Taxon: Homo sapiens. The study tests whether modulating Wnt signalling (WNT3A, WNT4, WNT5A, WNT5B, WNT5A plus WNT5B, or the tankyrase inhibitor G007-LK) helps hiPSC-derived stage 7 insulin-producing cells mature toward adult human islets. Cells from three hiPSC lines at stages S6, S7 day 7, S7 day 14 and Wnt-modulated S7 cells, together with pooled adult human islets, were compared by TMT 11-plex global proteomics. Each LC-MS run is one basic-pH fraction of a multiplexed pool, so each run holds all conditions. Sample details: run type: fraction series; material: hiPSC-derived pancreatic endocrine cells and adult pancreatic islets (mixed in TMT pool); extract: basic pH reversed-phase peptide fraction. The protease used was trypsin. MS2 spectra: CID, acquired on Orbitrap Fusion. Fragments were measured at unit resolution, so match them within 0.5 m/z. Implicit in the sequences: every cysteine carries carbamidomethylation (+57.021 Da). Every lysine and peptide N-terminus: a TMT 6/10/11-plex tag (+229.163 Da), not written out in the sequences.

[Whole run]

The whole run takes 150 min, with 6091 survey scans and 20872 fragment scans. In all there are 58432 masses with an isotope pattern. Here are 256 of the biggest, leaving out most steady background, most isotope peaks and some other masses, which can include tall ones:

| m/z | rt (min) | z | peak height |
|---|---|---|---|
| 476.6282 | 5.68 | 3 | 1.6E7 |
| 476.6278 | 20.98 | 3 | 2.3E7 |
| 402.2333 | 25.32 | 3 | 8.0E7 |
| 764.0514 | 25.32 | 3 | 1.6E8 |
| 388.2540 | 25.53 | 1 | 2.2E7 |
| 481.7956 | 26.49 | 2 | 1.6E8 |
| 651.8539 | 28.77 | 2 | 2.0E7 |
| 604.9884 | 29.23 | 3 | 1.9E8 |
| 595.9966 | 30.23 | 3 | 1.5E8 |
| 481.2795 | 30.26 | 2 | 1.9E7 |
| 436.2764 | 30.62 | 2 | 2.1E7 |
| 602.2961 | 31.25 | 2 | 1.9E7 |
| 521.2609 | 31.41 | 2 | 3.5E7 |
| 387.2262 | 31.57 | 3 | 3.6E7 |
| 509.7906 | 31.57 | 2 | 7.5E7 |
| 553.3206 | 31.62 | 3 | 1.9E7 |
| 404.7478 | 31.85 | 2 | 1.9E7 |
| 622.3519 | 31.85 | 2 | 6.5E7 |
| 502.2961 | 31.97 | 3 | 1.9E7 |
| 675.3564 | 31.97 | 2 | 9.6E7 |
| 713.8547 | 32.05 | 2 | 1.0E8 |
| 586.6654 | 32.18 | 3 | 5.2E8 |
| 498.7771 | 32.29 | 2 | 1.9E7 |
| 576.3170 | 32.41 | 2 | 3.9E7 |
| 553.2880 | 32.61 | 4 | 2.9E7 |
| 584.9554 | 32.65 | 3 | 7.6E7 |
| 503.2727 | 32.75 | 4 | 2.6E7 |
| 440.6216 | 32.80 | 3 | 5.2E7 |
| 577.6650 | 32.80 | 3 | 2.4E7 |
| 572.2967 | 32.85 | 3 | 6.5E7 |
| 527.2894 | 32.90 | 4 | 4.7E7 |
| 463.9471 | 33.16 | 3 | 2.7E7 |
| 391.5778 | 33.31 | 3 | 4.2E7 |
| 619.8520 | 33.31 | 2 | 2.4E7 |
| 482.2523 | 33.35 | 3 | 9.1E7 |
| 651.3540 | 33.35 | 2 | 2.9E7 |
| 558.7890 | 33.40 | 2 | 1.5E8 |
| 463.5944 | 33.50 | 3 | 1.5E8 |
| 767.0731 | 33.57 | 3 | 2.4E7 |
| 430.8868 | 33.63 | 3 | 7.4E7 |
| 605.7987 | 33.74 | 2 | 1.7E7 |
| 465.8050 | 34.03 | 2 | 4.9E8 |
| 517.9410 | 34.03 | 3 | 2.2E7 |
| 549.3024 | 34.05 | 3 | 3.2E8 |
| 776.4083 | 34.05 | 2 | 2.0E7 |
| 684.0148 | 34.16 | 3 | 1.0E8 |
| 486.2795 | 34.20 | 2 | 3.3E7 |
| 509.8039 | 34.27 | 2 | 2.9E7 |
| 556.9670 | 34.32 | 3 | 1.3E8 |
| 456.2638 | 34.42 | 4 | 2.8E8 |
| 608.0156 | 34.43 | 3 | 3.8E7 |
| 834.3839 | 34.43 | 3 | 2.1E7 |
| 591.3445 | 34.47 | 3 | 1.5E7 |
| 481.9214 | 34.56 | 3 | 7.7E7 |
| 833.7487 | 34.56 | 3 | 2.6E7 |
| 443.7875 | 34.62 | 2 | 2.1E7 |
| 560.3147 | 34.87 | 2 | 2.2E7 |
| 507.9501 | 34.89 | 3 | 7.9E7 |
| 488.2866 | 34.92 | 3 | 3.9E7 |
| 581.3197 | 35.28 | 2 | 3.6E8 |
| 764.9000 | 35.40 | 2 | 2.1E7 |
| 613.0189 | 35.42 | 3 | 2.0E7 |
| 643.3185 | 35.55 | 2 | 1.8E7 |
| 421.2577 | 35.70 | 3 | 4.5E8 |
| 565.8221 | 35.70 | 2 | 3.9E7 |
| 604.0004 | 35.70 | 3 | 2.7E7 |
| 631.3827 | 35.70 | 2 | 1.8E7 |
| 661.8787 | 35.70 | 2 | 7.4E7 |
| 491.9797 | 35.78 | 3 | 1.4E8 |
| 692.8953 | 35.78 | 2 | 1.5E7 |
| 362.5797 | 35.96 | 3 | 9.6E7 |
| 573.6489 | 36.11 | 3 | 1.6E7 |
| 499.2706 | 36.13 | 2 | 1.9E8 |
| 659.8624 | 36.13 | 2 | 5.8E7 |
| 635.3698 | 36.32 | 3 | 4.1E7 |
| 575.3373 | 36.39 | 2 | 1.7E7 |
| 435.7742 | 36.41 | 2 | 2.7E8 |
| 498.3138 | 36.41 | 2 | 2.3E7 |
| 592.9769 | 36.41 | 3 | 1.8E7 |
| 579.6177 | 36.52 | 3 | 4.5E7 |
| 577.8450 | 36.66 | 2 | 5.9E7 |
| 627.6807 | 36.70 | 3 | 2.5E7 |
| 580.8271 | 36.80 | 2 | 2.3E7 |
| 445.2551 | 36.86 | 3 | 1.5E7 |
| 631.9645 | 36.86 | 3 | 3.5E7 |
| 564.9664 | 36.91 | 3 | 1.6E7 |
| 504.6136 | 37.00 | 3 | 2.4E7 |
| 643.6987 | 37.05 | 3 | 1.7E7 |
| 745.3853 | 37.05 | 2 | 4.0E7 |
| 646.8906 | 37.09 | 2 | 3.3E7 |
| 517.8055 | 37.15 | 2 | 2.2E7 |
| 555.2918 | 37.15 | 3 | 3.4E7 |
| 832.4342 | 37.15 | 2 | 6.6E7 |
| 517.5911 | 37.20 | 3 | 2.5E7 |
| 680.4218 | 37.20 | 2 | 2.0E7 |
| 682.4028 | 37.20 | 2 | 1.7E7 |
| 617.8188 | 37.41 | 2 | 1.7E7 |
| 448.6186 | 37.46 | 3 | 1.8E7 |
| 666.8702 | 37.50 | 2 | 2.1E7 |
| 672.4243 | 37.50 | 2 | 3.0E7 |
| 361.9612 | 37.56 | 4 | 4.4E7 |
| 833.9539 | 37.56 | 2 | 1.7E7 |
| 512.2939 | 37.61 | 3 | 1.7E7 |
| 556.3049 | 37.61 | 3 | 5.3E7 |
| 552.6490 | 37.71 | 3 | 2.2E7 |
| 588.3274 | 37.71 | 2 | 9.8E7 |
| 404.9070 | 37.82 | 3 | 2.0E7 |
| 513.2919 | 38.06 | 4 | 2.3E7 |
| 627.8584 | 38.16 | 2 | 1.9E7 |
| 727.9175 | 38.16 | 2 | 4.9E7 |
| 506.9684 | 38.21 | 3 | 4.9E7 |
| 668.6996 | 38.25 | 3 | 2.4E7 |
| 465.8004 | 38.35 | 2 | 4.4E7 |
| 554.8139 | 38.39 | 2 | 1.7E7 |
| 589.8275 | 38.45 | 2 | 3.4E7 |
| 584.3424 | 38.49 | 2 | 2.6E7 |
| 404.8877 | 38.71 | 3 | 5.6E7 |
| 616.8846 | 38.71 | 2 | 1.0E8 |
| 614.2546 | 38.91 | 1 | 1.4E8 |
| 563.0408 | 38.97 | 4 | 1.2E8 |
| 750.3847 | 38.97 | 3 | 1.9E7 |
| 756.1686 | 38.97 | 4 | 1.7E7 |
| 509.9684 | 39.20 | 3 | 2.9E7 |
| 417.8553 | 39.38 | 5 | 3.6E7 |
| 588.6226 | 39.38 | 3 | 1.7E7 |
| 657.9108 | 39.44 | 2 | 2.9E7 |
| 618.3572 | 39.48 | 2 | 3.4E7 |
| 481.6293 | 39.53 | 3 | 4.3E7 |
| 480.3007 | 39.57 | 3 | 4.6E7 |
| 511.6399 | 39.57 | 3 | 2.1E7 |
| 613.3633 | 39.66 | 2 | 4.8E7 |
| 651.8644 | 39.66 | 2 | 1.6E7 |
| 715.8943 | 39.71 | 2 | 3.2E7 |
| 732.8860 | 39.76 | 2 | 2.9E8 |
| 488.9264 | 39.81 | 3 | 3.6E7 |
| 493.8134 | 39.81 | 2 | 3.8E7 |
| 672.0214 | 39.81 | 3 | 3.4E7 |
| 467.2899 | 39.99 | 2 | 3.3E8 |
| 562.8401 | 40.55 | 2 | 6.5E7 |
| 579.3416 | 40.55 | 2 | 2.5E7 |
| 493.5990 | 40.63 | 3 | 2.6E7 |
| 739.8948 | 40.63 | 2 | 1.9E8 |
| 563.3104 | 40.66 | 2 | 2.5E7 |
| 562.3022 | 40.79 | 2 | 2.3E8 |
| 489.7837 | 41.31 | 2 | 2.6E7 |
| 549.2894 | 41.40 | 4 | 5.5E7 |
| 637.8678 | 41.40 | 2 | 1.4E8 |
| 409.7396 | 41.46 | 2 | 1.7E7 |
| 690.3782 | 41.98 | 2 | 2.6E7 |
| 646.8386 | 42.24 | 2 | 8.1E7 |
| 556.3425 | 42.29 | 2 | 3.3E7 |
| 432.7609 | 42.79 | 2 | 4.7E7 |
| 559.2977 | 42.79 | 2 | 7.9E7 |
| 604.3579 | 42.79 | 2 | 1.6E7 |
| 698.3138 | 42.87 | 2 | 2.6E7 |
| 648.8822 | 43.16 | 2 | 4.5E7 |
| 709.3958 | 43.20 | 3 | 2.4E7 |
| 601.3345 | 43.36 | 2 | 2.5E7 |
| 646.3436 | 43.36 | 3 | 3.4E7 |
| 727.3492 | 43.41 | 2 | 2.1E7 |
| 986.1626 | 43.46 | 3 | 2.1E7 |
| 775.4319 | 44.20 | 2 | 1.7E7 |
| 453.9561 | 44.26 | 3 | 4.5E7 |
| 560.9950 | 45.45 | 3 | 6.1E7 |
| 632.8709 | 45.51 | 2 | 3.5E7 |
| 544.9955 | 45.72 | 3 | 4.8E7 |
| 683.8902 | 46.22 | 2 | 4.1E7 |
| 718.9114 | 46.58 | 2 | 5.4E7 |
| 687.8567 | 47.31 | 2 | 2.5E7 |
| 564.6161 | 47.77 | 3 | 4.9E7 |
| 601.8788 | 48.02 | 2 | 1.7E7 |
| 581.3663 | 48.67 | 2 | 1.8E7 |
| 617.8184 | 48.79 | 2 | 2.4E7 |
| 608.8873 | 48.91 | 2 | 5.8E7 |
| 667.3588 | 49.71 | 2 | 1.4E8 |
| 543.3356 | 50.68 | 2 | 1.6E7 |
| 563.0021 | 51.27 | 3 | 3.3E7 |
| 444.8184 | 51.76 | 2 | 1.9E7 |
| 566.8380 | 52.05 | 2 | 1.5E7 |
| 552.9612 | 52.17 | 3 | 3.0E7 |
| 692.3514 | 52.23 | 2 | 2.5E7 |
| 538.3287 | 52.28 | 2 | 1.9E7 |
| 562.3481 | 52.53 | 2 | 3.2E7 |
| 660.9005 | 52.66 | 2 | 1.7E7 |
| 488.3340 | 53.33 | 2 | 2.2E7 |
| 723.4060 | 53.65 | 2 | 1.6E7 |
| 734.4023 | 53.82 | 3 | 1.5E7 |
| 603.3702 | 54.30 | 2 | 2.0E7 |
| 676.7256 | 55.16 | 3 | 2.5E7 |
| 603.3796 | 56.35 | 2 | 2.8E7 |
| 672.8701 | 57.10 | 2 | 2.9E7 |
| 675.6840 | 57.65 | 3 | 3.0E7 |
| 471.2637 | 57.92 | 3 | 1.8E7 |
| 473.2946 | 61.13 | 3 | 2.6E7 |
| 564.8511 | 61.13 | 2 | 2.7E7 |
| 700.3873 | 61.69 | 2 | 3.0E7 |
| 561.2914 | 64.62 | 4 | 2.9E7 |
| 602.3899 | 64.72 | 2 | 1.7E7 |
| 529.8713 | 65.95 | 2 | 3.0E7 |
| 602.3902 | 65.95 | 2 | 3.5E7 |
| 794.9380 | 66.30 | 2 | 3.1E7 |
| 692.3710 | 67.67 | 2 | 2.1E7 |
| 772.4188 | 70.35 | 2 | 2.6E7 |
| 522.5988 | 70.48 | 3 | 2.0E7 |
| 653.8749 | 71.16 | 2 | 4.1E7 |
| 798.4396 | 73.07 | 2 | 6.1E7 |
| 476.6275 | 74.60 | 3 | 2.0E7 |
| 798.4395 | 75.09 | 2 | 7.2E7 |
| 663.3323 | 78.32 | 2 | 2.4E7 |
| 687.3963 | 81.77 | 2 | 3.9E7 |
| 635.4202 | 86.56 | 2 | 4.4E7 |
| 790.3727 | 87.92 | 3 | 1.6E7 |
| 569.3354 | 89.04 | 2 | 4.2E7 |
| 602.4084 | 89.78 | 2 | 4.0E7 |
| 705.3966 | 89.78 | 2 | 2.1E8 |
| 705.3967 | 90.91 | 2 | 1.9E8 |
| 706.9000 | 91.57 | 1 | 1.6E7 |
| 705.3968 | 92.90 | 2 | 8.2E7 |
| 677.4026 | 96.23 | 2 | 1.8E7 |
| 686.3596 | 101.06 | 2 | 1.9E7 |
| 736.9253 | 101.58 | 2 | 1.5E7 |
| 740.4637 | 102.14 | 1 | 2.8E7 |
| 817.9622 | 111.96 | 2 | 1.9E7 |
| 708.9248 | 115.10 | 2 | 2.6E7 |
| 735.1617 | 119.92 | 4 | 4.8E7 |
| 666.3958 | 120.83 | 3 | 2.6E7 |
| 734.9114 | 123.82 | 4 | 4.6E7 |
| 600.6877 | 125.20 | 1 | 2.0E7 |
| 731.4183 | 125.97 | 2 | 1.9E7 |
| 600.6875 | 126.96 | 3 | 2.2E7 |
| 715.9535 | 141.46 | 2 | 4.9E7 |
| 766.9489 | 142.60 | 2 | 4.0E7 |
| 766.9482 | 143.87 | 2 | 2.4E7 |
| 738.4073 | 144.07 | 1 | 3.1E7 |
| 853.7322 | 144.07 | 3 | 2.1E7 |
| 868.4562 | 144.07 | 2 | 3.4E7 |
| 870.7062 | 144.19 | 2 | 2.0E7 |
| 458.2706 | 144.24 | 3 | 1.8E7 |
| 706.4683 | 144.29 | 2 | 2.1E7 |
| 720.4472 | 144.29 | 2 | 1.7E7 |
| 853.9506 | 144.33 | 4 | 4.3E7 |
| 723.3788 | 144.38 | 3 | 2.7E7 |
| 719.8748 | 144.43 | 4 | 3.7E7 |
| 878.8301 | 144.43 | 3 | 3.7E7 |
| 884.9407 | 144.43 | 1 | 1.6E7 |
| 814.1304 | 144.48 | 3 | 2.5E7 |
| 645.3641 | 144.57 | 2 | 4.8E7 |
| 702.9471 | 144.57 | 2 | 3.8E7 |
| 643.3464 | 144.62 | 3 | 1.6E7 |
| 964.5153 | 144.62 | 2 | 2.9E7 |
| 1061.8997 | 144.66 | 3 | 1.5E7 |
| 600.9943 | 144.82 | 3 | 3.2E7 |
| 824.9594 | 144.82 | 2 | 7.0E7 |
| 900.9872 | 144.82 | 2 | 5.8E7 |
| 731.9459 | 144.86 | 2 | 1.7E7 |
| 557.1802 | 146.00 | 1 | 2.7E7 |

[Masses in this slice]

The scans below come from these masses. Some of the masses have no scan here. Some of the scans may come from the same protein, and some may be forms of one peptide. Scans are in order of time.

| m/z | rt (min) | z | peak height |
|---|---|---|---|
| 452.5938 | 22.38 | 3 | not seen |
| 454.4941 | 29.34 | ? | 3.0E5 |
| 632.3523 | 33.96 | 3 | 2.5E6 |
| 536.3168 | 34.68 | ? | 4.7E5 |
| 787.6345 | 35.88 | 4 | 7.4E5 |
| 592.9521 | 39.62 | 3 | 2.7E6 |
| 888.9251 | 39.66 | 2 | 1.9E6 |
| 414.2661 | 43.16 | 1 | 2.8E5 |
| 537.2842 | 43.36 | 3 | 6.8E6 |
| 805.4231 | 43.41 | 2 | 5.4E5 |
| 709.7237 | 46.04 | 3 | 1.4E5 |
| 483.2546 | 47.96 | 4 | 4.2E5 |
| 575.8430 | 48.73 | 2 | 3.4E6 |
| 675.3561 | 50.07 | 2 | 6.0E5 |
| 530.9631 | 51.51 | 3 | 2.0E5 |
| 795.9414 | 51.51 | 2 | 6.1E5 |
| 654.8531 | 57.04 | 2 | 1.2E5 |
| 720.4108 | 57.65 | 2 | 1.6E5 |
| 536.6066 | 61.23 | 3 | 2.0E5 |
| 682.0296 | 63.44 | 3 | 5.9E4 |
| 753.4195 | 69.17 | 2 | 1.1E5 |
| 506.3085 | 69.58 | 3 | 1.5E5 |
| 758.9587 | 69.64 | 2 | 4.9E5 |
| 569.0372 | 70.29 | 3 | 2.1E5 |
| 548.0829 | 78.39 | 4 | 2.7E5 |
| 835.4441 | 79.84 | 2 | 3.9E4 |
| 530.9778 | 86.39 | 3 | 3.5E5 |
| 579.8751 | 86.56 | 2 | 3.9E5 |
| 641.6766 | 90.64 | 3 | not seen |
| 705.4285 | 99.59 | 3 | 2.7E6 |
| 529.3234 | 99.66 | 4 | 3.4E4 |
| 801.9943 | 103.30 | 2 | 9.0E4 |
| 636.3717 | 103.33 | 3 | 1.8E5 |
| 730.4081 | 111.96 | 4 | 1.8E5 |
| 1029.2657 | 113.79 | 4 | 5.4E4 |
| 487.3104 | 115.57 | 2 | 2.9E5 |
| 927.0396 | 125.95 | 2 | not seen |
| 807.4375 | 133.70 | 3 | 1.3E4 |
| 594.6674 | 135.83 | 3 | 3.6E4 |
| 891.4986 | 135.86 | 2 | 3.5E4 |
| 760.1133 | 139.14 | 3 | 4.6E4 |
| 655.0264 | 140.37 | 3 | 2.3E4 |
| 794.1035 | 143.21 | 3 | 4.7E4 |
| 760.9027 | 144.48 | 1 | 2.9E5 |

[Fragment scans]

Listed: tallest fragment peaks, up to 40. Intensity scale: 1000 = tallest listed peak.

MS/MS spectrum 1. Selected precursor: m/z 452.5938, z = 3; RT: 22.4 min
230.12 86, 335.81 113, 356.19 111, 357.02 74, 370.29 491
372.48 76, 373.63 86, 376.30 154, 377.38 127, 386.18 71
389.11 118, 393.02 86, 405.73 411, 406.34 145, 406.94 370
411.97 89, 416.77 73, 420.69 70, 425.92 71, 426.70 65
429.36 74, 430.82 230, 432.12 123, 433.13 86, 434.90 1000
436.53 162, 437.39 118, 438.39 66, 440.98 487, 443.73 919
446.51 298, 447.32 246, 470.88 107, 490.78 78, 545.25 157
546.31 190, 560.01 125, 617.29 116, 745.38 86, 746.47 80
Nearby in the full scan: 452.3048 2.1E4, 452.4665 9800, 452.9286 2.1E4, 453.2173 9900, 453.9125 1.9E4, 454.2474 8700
Identified fragments:
376.30	y1
447.32	y2
546.31	y3
617.29	y4
406.34	y6^2+
545.25	b3
370.29	b5^2+
405.73	b6^2+
490.78	b8^2+
429.36	y2-H2O
Candidates, best first:
1. AEDGHAVAK - highly likely, 90%
Source protein: Lamin-B2 (LMNB2, Q03252)

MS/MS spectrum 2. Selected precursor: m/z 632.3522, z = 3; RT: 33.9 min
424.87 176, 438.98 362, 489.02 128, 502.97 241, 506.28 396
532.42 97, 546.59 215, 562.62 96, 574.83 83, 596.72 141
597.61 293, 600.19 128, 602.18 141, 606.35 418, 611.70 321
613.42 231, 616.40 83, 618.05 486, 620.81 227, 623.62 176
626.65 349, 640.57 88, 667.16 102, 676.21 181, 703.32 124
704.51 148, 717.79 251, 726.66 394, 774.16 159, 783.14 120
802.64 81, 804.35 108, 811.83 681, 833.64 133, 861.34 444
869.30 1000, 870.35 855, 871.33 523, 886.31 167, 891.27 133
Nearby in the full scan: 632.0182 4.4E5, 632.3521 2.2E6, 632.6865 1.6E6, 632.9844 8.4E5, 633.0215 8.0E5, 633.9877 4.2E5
Identified fragments:
616.40	y6
703.32	y7
804.35	y8
574.83	y11^2+
438.98	b3^2+
502.97	b4^2+
546.59	b5^2+
596.72	b6^2+
640.57	b7^2+
676.21	b8^2+
726.66	b9^2+
783.14	b10^2+
811.83	b11^2+
861.34	b12^2+
626.65	parent-H2O^3+
Candidates, best first:
1. KCEQSTSATLGVR - almost certain, 99%
Source protein: Inositol hexakisphosphate kinase 1 (IP6K1, Q92551)

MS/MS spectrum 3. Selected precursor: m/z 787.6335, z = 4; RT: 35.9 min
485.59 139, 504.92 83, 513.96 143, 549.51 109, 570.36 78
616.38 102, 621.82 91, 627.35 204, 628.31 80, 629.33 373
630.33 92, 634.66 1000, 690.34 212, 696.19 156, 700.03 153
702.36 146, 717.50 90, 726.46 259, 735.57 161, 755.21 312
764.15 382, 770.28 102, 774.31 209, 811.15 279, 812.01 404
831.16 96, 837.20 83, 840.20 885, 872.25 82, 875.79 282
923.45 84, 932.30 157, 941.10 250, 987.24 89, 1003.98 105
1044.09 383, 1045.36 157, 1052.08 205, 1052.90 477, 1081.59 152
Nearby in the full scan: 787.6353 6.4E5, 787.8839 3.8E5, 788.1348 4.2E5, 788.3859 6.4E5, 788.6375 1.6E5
Identified fragments:
570.36	y5
627.35	y6
549.51	y11^2+
634.66	y13^2+
840.20	y18^2+
875.79	y19^2+
1003.98	y22^2+
1052.90	y23^2+
629.33	b5
764.15	b16^2+
941.10	b20^2+
628.31	y6 M+1
630.33	b5 M+1
Candidates, best first:
1. GPTGSP[+15.9949]GTSGPP[+15.9949]GSAGPP[+15.9949]GSP[+15.9949]GPQGSTGPQGIR - less likely, 30%
Source protein: Collagen alpha-2(V) chain (COL5A2, P05997), if the peptide is right

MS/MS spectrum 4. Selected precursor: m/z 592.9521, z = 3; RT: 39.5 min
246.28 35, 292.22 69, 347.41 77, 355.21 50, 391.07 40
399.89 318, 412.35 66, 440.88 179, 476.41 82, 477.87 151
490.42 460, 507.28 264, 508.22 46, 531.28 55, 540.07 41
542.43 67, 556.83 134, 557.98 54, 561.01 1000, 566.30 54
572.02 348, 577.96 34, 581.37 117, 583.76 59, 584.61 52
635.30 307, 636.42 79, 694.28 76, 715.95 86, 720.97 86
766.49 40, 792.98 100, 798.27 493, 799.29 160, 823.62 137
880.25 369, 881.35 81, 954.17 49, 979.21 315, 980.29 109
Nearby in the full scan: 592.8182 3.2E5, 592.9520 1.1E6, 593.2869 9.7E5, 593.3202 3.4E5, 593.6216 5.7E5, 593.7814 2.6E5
Identified fragments:
246.28	y2
507.28	y4
635.30	y5
798.27	y6
399.89	y6^2+
477.87	y8^2+
542.43	y9^2+
531.28	b3
694.28	b4
823.62	b5
880.25	b6
440.88	b6^2+
490.42	b7^2+
572.02	b8^2+
715.95	b10^2+
766.49	b11^2+
792.98	b12-H2O^2+
508.22	y4 M+1
636.42	y5 M+1
799.29	y6 M+1
881.35	b6 M+1
Candidates, best first:
1. AETYEGVYQCTAR - almost certain, 99%
Source protein: Neuronal cell adhesion molecule (NRCAM, Q92823)

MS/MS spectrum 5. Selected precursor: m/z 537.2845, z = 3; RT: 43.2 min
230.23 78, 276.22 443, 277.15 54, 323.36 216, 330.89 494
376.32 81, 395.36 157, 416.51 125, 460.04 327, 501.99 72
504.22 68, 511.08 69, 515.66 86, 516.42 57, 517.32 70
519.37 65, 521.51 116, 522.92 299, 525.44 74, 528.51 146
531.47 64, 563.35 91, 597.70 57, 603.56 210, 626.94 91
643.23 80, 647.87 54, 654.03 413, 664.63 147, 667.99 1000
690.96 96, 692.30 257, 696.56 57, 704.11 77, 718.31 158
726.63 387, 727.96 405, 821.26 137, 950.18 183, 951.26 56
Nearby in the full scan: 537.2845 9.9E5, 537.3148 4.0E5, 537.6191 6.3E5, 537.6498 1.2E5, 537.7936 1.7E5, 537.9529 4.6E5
Identified fragments:
276.22	y2
330.89	y5^2+
395.36	y6^2+
460.04	y7^2+
597.70	y9^2+
563.35	b3
692.30	b4
821.26	b5
525.44	b7^2+
603.56	b8^2+
667.99	b9^2+
718.31	b10^2+
643.23	y5-NH3
531.47	parent-H2O^3+
Candidates, best first:
1. SVFEEEVRETR - almost certain, 99%
Source protein: Lamin-B2 (LMNB2, Q03252)

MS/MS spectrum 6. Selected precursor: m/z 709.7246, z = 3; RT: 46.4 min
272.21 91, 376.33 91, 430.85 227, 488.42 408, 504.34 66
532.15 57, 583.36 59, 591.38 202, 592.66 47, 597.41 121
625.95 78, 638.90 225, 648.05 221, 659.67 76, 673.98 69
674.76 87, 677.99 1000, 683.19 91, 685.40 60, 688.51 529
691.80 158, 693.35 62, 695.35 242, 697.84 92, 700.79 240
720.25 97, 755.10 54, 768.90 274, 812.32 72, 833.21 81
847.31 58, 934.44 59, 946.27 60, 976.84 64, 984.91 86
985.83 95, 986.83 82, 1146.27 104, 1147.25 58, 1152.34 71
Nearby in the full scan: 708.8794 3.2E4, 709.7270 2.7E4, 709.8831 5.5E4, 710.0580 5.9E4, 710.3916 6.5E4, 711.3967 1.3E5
Identified fragments:
376.33	y1
504.34	y2
591.38	y3
720.25	y4
833.21	y5
934.44	y6
691.80	y10^2+
430.85	b4^2+
488.42	b5^2+
597.41	b7^2+
648.05	b8^2+
768.90	b10^2+
812.32	b11^2+
638.90	b8-H2O^2+
695.35	b9-H2O^2+
Candidates, best first:
1. KGTDDSMTLQ[+0.9840]SQK - almost certain, 99%
Source protein: Histone deacetylase complex subunit SAP18 (SAP18, O00422)

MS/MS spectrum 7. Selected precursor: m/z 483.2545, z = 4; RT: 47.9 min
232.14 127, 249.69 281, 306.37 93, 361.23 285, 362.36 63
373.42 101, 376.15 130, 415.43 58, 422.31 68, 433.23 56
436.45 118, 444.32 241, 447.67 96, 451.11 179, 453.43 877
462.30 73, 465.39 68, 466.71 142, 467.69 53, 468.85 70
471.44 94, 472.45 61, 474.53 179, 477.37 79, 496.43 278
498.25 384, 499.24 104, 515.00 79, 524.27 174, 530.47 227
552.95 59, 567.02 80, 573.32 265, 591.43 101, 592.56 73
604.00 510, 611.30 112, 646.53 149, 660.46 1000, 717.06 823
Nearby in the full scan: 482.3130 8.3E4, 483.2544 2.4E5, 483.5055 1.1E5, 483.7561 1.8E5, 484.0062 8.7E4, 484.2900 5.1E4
Identified fragments:
232.14	y2
361.23	y3
498.25	y4
249.69	y4^2+
611.30	y5
306.37	y5^2+
436.45	y7^2+
453.43	y11^3+
496.43	y12^3+
444.32	b2
573.32	b3
422.31	b5^2+
530.47	b7^2+
604.00	b8^2+
660.46	b9^2+
717.06	b10^2+
524.27	b11^3+
362.36	y3 M+1
499.24	y4 M+1
Candidates, best first:
1. VDENRSEFLLHEGR - almost certain, 99%
Source protein: AT-rich interactive domain-containing protein 1B (ARID1B, Q8NFD5)

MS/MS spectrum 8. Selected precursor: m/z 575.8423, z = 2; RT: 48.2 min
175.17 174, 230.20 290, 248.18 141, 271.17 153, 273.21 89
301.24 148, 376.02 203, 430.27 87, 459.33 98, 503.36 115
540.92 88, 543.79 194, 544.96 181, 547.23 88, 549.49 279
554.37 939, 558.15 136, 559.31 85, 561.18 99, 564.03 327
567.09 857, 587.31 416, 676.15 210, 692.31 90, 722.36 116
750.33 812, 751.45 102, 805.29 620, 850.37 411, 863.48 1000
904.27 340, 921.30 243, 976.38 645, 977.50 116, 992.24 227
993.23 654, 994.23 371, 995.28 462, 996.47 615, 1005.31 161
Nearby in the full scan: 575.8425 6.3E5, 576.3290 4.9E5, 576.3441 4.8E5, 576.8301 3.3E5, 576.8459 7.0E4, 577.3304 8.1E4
Identified fragments:
175.17	y1
564.03	y4
692.31	y5
850.37	y7
301.24	b1
459.33	b3
587.31	b4
750.33	b5
863.48	b6
976.38	b7
271.17	y2-NH3
547.23	y4-NH3
273.21	a1
722.36	a5
567.09	parent-H2O^2+
751.45	b5 M+1
977.50	b7 M+1
Candidates, best first:
1. AGTQYLLR - almost certain, 99%
Source protein: Serpin B9 (SERPINB9, P50453)

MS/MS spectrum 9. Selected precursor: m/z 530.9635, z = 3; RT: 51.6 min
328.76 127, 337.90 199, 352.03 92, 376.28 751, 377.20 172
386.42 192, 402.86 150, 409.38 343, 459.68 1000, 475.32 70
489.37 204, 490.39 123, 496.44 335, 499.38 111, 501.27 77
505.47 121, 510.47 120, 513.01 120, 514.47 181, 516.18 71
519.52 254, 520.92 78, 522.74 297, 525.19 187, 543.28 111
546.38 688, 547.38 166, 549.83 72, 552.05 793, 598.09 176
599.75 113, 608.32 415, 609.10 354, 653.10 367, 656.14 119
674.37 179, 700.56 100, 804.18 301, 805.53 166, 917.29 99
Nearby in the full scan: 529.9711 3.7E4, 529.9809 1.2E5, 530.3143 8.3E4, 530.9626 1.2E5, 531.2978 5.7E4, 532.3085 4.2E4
Identified fragments:
376.28	y1
489.37	y2
546.38	y3
674.37	y4
337.90	y4^2+
516.18	y7^2+
402.86	b5^2+
917.29	b6
459.68	b6^2+
552.05	b8^2+
608.32	b9^2+
514.47	b7-H2O^2+
525.19	parent-H2O^3+
377.20	y1 M+1
547.38	y3 M+1
Candidates, best first:
1. SEDQDLQGLK - almost certain, 99%
Source protein: Methyl-CpG-binding protein 2 (MECP2, P51608)

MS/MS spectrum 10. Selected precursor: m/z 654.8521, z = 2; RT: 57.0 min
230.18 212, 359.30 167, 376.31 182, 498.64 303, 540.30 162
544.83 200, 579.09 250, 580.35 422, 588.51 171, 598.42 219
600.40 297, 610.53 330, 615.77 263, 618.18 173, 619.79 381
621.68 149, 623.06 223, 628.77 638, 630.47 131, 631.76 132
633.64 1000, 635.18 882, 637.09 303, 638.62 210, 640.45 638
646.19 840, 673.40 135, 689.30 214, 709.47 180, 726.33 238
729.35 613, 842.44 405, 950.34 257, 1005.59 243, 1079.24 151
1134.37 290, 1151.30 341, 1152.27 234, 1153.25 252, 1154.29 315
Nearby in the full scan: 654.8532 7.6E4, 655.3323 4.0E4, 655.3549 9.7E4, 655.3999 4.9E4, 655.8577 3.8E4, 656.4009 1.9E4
Identified fragments:
580.35	y4
709.47	y5
950.34	y7
359.30	b1
600.40	b3
729.35	b4
842.44	b5
1005.59	b6
1134.37	b7
646.19	parent-H2O^2+
Candidates, best first:
1. ELQELYER - almost certain, 99%
Source protein: Serine/threonine-protein kinase WNK3 (WNK3, Q9BYP7)

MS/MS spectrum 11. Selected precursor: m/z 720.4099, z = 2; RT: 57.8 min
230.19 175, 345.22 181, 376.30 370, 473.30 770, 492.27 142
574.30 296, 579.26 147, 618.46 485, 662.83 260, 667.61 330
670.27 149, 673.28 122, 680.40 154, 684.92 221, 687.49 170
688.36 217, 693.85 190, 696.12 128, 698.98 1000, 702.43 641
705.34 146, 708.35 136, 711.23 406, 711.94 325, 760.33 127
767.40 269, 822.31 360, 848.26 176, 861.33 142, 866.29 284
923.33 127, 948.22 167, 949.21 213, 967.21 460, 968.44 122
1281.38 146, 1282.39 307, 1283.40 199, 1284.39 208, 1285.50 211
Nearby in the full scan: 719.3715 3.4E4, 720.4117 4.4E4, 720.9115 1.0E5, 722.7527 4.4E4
Identified fragments:
376.30	y1
473.30	y2
574.30	y3
673.28	y4
760.33	y5
861.33	y6
345.22	b1
492.27	b2
579.26	b3
680.40	b4
767.40	b5
866.29	b6
848.26	b6-H2O
711.23	parent-H2O^2+
Candidates, best first:
1. DFSTSVTPK - almost certain, 99%
Source protein: Laminin subunit alpha-4 (LAMA4, Q16363)

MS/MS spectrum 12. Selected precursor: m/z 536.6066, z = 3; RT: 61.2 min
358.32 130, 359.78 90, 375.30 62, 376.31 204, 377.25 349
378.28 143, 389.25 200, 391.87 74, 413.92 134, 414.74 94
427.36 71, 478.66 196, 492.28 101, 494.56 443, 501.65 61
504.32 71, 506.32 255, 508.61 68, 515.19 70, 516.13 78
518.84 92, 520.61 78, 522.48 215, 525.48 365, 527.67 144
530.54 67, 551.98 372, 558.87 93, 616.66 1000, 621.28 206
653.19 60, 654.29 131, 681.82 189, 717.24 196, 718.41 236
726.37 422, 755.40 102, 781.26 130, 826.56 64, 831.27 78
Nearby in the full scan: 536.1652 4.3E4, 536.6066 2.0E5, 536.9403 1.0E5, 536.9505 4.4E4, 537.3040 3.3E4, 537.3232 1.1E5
Identified fragments:
492.28	y4
718.41	y6
359.78	y6^2+
551.98	y9^2+
506.32	b2
389.25	b4^2+
558.87	b7^2+
681.82	b9^2+
717.24	b10^2+
377.25	y3 or b1
494.56	b6^2+ or y8^2+
616.66	y10^2+ or b8^2+
621.28	y5 or b3
Candidates, best first:
1. FEDRLPEDMAR - almost certain, 99%
Source protein: Serine/threonine-protein kinase MRCK alpha (CDC42BPA, Q5VT25)

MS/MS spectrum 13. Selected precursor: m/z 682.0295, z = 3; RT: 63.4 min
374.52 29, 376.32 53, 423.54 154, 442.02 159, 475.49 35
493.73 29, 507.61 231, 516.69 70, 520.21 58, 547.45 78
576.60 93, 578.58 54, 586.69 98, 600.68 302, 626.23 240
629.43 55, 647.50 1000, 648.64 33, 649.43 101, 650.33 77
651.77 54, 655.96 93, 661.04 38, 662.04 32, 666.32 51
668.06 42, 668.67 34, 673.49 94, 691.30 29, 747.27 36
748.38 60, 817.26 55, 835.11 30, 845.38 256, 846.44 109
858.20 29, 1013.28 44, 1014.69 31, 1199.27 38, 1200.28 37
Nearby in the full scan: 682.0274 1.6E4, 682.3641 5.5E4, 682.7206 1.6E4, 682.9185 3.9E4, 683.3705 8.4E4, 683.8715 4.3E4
Identified fragments:
376.32	y1
691.30	y4
748.38	y5
845.38	y6
423.54	y6^2+
442.02	b8^2+
507.61	b9^2+
600.68	b10^2+
846.44	y6 M+1
Candidates, best first:
1. AGHTSGAAMWPGTDVK - highly likely, 90%
Source protein: Ectonucleotide pyrophosphatase/phosphodiesterase family member 5 (ENPP5, Q9UJA9)

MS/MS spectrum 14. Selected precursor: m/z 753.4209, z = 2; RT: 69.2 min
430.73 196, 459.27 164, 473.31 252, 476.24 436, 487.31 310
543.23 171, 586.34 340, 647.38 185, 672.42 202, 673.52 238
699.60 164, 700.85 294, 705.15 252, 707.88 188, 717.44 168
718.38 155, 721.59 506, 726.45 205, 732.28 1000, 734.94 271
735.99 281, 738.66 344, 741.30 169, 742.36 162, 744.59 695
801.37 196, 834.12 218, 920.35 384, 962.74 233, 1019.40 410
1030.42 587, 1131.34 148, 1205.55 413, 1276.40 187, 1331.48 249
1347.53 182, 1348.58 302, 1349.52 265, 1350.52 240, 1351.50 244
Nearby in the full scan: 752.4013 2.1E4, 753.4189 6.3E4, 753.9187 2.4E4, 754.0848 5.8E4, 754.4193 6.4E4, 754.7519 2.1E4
Identified fragments:
920.35	y8
1019.40	y9
1205.55	y11
487.31	b3
586.34	b4
1131.34	b9
1331.48	b11
459.27	a3
673.52	b5 or y6
744.59	parent-H2O^2+
Candidates, best first:
1. ASVVSCQGLSLR - almost certain, 98%
Source protein: Serine/threonine-protein kinase ULK1 (ULK1, O75385)

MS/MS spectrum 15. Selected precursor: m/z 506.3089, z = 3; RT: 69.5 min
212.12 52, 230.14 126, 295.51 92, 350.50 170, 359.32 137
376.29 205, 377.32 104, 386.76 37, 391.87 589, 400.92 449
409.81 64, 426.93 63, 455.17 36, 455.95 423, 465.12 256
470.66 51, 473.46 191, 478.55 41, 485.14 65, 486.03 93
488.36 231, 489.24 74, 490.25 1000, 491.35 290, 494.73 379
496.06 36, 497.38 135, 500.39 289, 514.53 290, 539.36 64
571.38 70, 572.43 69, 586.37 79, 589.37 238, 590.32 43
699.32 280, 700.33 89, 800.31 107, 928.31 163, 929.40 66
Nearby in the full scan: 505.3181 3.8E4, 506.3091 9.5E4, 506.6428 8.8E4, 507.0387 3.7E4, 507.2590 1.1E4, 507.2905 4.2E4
Identified fragments:
376.29	y1
490.25	y2
589.37	y3
295.51	y3^2+
409.81	y5^2+
494.73	y7^2+
586.37	b4
699.32	b5
350.50	b5^2+
800.31	b6
400.92	b6^2+
928.31	b7
465.12	b7^2+
391.87	b6-H2O^2+
455.95	b7-H2O^2+
359.32	b1 or y4^2+
514.53	b8^2+ or y8-H2O^2+
500.39	parent-H2O^3+
491.35	y2 M+1
590.32	y3 M+1
700.33	b5 M+1
929.40	b7 M+1
Candidates, best first:
1. EIGGLTQVNK - almost certain, 99%
Source protein: AT-rich interactive domain-containing protein 1A (ARID1A, O14497)

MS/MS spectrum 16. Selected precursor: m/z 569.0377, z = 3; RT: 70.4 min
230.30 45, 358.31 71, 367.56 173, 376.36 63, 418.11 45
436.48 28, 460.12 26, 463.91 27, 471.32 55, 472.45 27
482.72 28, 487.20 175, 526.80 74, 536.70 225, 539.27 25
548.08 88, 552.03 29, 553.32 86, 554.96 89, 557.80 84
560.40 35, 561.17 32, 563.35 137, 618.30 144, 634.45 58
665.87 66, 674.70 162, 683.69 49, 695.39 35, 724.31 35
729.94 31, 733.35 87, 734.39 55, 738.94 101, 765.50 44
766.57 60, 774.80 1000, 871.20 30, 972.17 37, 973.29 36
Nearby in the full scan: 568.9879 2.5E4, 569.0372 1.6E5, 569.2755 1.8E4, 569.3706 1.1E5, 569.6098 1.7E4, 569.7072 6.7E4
Identified fragments:
376.36	y1
367.56	y2^2+
536.70	y5^2+
618.30	y6^2+
674.70	y7^2+
471.32	b2
634.45	b3
563.35	parent-H2O^3+
Candidates, best first:
1. QIYPQLKK - almost certain, 99%
Source protein: 3-hydroxyisobutyryl-CoA hydrolase, mitochondrial (HIBCH, Q6NVY1)

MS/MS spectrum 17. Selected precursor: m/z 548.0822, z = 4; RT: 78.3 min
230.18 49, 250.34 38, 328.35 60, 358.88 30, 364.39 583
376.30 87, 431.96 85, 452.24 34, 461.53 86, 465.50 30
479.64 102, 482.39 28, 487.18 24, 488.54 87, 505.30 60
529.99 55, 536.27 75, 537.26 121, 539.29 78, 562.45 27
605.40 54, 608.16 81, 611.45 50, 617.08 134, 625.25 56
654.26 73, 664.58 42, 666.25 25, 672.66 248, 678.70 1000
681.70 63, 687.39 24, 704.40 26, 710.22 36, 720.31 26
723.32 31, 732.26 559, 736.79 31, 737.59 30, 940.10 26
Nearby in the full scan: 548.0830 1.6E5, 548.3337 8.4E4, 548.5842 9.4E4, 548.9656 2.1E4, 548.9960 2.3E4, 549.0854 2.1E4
Identified fragments:
376.30	y1
505.30	y2
431.96	y3^2+
617.08	y6^2+
681.70	y7^2+
732.26	y8^2+
250.34	b2^2+
364.39	b4^2+
479.64	b6^2+
664.58	b9^2+
672.66	y7-H2O^2+
488.54	y4^2+ or y8^3+
608.16	b8^2+ or y6-H2O^2+
Candidates, best first:
1. IRLDTEEQLKEK - almost certain, 99%
Source protein: Polyribonucleotide nucleotidyltransferase 1, mitochondrial (PNPT1, Q8TCS8)

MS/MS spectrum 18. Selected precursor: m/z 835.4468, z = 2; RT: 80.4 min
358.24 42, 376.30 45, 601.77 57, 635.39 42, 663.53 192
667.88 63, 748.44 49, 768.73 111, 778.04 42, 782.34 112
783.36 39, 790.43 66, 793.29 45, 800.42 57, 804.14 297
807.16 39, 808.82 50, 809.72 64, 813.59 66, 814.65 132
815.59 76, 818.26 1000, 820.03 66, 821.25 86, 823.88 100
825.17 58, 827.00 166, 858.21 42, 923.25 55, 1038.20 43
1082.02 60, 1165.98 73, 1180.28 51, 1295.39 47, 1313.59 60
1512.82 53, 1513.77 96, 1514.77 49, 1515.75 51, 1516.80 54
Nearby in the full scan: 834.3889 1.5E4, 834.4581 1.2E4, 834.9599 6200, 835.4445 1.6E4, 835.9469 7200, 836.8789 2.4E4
Identified fragments:
376.30	y1
635.39	y3
748.44	y4
793.29	b4
Candidates, best first:
1. QFQCELCVK - highly likely, 90%
Source protein: Zinc finger and BTB domain-containing protein 11 (ZBTB11, O95625)

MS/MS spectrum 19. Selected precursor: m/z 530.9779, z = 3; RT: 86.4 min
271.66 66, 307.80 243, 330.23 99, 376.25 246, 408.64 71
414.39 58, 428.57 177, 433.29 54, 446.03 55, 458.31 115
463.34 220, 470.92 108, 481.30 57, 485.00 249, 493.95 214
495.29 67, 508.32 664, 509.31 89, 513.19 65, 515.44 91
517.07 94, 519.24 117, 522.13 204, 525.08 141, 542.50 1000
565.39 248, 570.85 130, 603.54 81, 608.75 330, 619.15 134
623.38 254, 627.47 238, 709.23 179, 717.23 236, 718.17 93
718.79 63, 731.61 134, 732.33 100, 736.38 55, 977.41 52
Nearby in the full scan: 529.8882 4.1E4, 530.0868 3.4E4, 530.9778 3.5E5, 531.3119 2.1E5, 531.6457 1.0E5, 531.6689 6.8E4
Identified fragments:
508.32	y4
623.38	y5
736.38	y6
977.41	y9
307.80	b3^2+
428.57	b6^2+
485.00	b7^2+
542.50	b8^2+
570.85	b9^2+
627.47	b10^2+
709.23	b11^2+
433.29	y3-H2O
481.30	b2-H2O
525.08	parent-H2O^3+
509.31	y4 M+1
Candidates, best first:
1. LRDVAALN[+0.9840]GLYR - almost certain, 99%
Source protein: ER membrane protein complex subunit 10 (EMC10, Q5UCC4)

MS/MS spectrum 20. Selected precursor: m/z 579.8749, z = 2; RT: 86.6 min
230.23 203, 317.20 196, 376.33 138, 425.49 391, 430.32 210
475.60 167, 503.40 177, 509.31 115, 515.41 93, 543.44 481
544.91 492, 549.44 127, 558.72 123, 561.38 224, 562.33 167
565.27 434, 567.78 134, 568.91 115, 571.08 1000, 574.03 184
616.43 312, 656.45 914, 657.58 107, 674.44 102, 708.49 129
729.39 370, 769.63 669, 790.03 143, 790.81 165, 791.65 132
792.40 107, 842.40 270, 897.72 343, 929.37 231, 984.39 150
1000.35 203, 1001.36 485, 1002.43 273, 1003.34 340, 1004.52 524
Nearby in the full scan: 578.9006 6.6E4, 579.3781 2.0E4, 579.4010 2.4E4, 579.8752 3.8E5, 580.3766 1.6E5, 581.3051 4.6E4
Identified fragments:
503.40	y4
616.43	y5
729.39	y6
317.20	b1
430.32	b2
543.44	b3
656.45	b4
769.63	b5
897.72	b6
515.41	a3
571.08	parent-H2O^2+
657.58	b4 M+1
Candidates, best first:
1. SLLLIQSR - almost certain, 99%
Source protein: Protein phosphatase EYA3 (EYA3, Q99504)

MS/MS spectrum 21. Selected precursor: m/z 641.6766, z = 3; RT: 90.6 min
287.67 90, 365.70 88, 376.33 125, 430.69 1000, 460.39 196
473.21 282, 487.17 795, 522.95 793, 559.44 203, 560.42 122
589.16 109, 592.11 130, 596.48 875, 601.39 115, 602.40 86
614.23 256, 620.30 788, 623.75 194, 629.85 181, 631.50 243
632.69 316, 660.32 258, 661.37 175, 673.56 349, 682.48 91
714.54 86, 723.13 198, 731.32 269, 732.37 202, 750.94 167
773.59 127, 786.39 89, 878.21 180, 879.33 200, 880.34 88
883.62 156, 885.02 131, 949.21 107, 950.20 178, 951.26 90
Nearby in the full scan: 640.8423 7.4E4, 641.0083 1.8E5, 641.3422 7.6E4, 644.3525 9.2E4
Identified fragments: none made
Candidates, best first: no reliable match

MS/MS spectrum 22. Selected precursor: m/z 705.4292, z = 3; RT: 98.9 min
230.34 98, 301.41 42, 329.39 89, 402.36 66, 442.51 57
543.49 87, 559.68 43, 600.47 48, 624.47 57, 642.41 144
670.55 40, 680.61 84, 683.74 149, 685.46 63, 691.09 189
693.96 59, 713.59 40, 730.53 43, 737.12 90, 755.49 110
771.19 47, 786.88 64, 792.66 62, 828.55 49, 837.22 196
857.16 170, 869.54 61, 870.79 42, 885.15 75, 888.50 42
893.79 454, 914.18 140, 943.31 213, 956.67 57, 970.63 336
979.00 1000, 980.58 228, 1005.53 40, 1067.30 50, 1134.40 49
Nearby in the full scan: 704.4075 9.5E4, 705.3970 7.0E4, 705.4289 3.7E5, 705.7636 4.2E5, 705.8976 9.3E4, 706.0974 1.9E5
Identified fragments:
402.36	y3
888.50	y5
559.68	y7^2+
680.61	y9^2+
737.12	y10^2+
837.22	y12^2+
893.79	y13^2+
329.39	b1
442.51	b2
543.49	b3
642.41	b4
755.49	b5
869.54	b6
792.66	b10^2+
857.16	b11^2+
914.18	b12^2+
970.63	b13^2+
624.47	b4-H2O
980.58	b7-NH3
301.41	a1
Candidates, best first:
1. VLTVINQTQKENLR - almost certain, 99%
Source protein: Large ribosomal subunit protein uL29 (RPL35, P42766)

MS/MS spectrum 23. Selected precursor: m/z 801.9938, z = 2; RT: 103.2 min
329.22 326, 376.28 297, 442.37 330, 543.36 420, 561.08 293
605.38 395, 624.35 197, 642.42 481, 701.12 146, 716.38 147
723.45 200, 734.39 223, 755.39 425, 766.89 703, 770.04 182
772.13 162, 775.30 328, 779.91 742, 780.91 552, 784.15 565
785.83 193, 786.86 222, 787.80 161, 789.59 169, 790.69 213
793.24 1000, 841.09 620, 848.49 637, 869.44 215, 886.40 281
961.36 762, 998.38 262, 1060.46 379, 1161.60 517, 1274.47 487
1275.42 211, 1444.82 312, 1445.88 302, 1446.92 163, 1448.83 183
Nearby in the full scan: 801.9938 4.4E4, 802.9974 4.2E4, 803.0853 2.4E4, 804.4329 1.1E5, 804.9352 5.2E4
Against scan 22, this peptide measures about 511.29 Da lighter. The peaks in common include scan 22's b1, b2, b3, b4, b5 and b6.
Identified fragments:
376.28	y1
605.38	y3
734.39	y4
848.49	y5
961.36	y6
1060.46	y7
1161.60	y8
329.22	b1
442.37	b2
543.36	b3
642.42	b4
755.39	b5
869.44	b6
716.38	y4-H2O
624.35	b4-H2O
793.24	parent-H2O^2+
Candidates, best first:
1. VLTVINQ[+0.9840]TQK - almost certain, 98%
Source protein: Large ribosomal subunit protein uL29 (RPL35, P42766)

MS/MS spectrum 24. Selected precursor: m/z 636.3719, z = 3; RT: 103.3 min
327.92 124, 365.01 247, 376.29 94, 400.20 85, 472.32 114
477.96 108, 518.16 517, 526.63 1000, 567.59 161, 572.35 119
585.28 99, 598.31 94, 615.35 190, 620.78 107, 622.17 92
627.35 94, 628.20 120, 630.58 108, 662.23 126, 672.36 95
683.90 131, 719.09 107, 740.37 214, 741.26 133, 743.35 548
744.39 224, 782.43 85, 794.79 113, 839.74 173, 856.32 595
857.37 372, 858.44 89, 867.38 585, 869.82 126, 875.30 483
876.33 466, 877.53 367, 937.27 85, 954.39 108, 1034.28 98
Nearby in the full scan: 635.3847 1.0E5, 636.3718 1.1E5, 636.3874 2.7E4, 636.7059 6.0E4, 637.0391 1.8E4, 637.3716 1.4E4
Identified fragments:
615.35	y5
954.39	y8
477.96	y8^2+
526.63	y9^2+
662.23	y12^2+
782.43	y14^2+
472.32	b2
585.28	b3
672.36	b4
743.35	b5
856.32	b6
867.38	b14^2+
598.31	y5-NH3
630.58	parent-H2O^3+
744.39	b5 M+1
Candidates, best first:
1. NQLSALPPELGNLRR - almost certain, 99%
Source protein: Protein scribble homolog (SCRIB, Q14160)

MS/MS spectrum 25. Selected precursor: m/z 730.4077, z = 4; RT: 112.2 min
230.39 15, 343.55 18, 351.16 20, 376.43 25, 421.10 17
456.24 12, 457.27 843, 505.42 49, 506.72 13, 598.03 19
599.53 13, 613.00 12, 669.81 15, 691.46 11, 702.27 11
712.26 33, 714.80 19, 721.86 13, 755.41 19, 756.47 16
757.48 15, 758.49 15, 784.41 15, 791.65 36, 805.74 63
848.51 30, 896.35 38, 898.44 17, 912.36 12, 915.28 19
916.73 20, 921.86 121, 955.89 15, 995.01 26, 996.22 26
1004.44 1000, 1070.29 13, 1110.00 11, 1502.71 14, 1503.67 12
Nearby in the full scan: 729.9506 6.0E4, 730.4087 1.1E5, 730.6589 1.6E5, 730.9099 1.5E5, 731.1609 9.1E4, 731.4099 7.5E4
Identified fragments:
376.43	y1
505.42	y2
896.35	y11^2+
Candidates, best first:
1. LQTLVSEQPNKDVVEQM[+15.9949]EK - highly likely, 90%
Source protein: Kinectin (KTN1, Q86UP2)

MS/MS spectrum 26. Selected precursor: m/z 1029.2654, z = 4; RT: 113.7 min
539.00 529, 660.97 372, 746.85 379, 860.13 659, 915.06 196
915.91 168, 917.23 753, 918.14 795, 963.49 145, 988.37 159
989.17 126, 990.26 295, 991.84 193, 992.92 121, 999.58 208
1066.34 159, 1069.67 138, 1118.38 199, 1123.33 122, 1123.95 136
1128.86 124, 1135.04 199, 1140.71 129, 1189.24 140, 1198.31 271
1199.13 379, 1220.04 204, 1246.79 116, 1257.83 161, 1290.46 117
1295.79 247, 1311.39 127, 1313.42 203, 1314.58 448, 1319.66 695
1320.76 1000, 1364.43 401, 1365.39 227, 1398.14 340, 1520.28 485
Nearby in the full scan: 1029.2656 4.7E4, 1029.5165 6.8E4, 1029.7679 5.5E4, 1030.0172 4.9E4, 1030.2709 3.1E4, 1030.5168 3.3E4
Identified fragments:
963.49	y4
539.00	y5^2+
1320.76	y7
660.97	y7^2+
746.85	y9^2+
988.37	y13^2+
1066.34	y15^2+
999.58	y20^3+
1220.04	y26^3+
1257.83	y27^3+
1118.38	b8
1364.43	b10
991.84	b13^2+
1311.39	b19^2+
1398.14	b21^2+
860.13	b6 or y11^2+
1246.79	b18^2+ or b27^3+
1365.39	b10 M+1
Candidates, best first:
1. NICEGGEEMDNKFGVEQPEGDEDLTKEK - almost certain, 99%
Source protein: DNA-directed RNA polymerase II subunit RPB1 (POLR2A, P24928)

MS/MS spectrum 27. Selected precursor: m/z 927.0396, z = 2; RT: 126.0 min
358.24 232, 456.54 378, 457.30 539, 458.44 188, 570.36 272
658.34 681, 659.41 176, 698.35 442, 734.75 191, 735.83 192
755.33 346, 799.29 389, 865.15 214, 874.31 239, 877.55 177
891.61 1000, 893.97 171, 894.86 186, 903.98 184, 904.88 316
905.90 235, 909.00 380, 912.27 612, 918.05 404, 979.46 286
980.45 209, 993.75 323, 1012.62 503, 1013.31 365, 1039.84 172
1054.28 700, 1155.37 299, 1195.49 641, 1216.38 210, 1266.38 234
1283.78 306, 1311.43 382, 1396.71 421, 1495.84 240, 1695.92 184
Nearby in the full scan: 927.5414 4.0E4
Identified fragments:
658.34	y6
1054.28	y10
1155.37	y11
1283.78	y12
1396.71	y13
1495.84	y14
358.24	b1
457.30	b2
570.36	b3
698.35	b4
799.29	b5
1195.49	b9
918.05	parent-H2O^2+
458.44	b2 M+1
659.41	y6 M+1
Candidates, best first:
1. QVIQTPLADSLPVSR - almost certain, 99%
Source protein: Myotubularin-related protein 5 (SBF1, O95248)

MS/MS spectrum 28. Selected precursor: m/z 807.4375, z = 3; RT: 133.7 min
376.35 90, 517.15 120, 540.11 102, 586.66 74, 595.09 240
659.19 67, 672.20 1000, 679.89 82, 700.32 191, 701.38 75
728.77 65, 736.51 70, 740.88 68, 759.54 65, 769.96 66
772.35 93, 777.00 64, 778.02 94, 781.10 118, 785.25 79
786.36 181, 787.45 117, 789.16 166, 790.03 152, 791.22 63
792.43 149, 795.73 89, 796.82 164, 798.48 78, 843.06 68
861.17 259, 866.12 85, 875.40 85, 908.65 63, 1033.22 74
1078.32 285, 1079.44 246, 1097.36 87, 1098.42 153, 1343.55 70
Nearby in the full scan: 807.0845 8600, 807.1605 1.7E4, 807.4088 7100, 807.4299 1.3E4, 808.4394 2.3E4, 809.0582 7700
Identified fragments:
866.12	y7
595.09	y11^2+
672.20	y13^2+
728.77	y14^2+
861.17	y17^2+
700.32	b5
1078.32	b9
778.02	b15^2+
540.11	b3-H2O
701.38	b5 M+1
1079.44	b9 M+1
Candidates, best first:
1. TVQAAPPALPGPPGAPVNMYSR - about even, 60%
Source protein: Protein transport protein Sec16A (SEC16A, O15027), if the peptide is right

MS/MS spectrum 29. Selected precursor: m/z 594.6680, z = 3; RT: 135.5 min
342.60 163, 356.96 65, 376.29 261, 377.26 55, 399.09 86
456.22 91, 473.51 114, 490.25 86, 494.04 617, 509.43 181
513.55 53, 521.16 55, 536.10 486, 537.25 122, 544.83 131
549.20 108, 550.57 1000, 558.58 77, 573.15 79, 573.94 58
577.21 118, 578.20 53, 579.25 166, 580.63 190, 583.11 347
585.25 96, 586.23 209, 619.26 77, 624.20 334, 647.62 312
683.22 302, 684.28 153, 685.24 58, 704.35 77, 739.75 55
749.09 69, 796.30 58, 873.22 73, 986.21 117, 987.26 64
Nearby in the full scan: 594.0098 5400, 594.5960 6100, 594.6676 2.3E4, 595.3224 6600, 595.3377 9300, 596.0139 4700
Identified fragments:
376.29	y1
536.10	y2
683.22	y3
796.30	y4
873.22	b6
986.21	b7
494.04	b7^2+
550.57	b8^2+
624.20	b9^2+
377.26	y1 M+1
537.25	y2 M+1
684.28	y3 M+1
987.26	b7 M+1
Candidates, best first:
1. TQEGDILLFCK - almost certain, 99%
Source protein: Phospholipid-transporting ATPase IG (ATP11C, Q8NB49)

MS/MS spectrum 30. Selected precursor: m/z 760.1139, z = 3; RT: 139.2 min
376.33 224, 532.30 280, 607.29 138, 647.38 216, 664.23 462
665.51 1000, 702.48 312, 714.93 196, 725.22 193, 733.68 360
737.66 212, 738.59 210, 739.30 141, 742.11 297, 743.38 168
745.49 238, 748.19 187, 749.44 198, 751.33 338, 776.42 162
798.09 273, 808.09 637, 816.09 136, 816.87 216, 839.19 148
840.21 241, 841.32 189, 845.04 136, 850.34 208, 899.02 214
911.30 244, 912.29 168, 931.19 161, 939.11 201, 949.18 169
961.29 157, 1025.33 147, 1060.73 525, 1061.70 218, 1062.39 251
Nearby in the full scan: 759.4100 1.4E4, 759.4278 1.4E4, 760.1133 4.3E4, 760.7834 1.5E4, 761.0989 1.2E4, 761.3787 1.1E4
Identified fragments:
376.33	y1
647.38	y4
776.42	y5
665.51	y8^2+
714.93	y9^2+
808.09	y11^2+
939.11	y13^2+
664.23	b4
850.34	b6
702.48	b9^2+
816.87	b11^2+
845.04	b12^2+
Candidates, best first:
1. GDFDVSVPKVEGTLK - almost certain, 99%
Source protein: Neuroblast differentiation-associated protein AHNAK (AHNAK, Q09666)

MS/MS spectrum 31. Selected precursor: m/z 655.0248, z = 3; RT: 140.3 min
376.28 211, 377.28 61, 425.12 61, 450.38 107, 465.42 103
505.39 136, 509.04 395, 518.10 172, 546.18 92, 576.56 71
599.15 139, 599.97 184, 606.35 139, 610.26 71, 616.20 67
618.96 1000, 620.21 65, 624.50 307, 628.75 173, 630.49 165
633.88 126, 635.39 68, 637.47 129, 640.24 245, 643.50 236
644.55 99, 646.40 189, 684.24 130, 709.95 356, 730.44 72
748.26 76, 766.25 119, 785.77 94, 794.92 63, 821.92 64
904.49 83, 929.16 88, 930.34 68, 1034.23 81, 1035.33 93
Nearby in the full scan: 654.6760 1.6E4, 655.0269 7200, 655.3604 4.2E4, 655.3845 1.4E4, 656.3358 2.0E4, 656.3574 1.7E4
Identified fragments:
376.28	y1
505.39	y2
606.35	y3
766.25	y4
465.42	y5^2+
518.10	b7^2+
748.26	y4-H2O
616.20	b3-H2O
509.04	b7-H2O^2+
377.28	y1 M+1
Candidates, best first:
1. LQYLTSVYCTEK - almost certain, 99%
Source protein: Nesprin-1 (SYNE1, Q8NF91)

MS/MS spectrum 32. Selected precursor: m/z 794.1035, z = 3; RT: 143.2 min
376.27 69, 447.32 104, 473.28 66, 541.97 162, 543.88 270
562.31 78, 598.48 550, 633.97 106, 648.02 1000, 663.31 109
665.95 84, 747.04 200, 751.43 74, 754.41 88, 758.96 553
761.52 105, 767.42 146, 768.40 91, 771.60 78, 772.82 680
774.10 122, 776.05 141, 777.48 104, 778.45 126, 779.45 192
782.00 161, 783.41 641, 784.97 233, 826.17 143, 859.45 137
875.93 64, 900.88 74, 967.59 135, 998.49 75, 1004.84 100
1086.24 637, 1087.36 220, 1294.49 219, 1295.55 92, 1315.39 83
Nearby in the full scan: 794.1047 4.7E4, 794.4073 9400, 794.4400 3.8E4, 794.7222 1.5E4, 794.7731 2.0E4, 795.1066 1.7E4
Identified fragments:
376.27	y1
447.32	y2
562.31	y3
663.31	y4
826.17	y5
1086.24	y7
875.93	y13^2+
998.49	y15^2+
541.97	b7^2+
598.48	b8^2+
1294.49	b9
648.02	b9^2+
859.45	b12^2+
967.59	b14^2+
900.88	b13-H2O^2+
1087.36	y7 M+1
1295.55	b9 M+1
Candidates, best first:
1. RMLPPEELVPYYTDAK - almost certain, 99%
Source protein: Large ribosomal subunit protein uL15m (MRPL15, Q9P015)

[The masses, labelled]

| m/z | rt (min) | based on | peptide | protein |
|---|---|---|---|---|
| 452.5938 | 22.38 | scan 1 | AEDGHAVAK | LMNB2 |
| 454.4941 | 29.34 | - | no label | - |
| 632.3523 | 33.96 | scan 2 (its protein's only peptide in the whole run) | KCEQSTSATLGVR | IP6K1 (rests on one peptide) |
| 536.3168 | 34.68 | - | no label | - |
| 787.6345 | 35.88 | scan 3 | GPTGSP[+15.9949]GTSGPP[+15.9949]GSAGPP[+15.9949]GSP[+15.9949]GPQGSTGPQGIR (only a guess) | COL5A2, if the peptide is right |
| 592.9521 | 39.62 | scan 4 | AETYEGVYQCTAR | NRCAM |
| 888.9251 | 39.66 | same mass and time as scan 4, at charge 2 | AETYEGVYQCTAR | NRCAM |
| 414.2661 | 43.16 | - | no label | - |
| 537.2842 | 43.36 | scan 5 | SVFEEEVRETR | LMNB2 |
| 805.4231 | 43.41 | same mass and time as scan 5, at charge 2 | SVFEEEVRETR | LMNB2 |
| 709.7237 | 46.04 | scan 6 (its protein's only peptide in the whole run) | KGTDDSMTLQ[+0.9840]SQK | SAP18 (rests on one peptide) |
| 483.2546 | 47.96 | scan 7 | VDENRSEFLLHEGR | ARID1B |
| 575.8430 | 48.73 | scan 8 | AGTQYLLR | SERPINB9 |
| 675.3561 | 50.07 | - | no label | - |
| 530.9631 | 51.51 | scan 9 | SEDQDLQGLK | MECP2 |
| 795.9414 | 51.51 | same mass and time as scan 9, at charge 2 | SEDQDLQGLK | MECP2 |
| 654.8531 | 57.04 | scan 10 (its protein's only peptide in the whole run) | ELQELYER | WNK3 (rests on one peptide) |
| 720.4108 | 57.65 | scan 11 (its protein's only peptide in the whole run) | DFSTSVTPK | LAMA4 (rests on one peptide) |
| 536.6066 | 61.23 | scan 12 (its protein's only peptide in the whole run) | FEDRLPEDMAR | CDC42BPA (rests on one peptide) |
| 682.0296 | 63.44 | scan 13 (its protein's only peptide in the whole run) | AGHTSGAAMWPGTDVK | ENPP5 (rests on one peptide) |
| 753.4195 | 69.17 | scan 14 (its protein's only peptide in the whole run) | ASVVSCQGLSLR | ULK1 (rests on one peptide) |
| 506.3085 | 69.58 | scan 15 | EIGGLTQVNK | ARID1A |
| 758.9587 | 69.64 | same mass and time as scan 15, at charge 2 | EIGGLTQVNK | ARID1A |
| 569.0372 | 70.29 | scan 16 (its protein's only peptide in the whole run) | QIYPQLKK | HIBCH (rests on one peptide) |
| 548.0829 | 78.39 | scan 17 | IRLDTEEQLKEK | PNPT1 |
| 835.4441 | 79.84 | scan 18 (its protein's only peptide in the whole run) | QFQCELCVK | ZBTB11 (rests on one peptide) |
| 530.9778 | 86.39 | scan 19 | LRDVAALN[+0.9840]GLYR | EMC10 |
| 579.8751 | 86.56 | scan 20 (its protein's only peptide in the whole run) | SLLLIQSR | EYA3 (rests on one peptide) |
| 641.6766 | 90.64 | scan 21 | no label | - |
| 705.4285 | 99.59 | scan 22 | VLTVINQTQKENLR | RPL35 |
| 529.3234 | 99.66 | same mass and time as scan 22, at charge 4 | VLTVINQTQKENLR | RPL35 |
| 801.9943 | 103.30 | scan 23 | VLTVINQ[+0.9840]TQK | RPL35 |
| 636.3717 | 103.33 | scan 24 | NQLSALPPELGNLRR | SCRIB |
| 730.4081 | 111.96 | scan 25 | LQTLVSEQPNKDVVEQM[+15.9949]EK | KTN1 |
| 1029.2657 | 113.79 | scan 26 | NICEGGEEMDNKFGVEQPEGDEDLTKEK | POLR2A |
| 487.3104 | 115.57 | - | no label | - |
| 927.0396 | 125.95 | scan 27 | QVIQTPLADSLPVSR | SBF1 |
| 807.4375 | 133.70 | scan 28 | TVQAAPPALPGPPGAPVNMYSR (uncertain) | SEC16A, if the peptide is right |
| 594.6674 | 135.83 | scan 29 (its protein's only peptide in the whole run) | TQEGDILLFCK | ATP11C (rests on one peptide) |
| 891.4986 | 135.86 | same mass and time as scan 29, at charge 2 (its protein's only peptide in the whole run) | TQEGDILLFCK | ATP11C (rests on one peptide) |
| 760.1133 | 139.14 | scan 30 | GDFDVSVPKVEGTLK | AHNAK |
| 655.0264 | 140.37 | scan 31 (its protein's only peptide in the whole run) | LQYLTSVYCTEK | SYNE1 (rests on one peptide) |
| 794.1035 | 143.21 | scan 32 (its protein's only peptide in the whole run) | RMLPPEELVPYYTDAK | MRPL15 (rests on one peptide) |
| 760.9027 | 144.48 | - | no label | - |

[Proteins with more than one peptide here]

- Scans 1 and 5: 2 peptides of Lamin-B2 (LMNB2, Q03252). These scans cover residues 187-195 and 224-234 of its 620 residues.
- Scans 22 and 23: 2 peptides of Large ribosomal subunit protein uL29 (RPL35, P42766). These scans cover residues 57-70 of its 123 residues.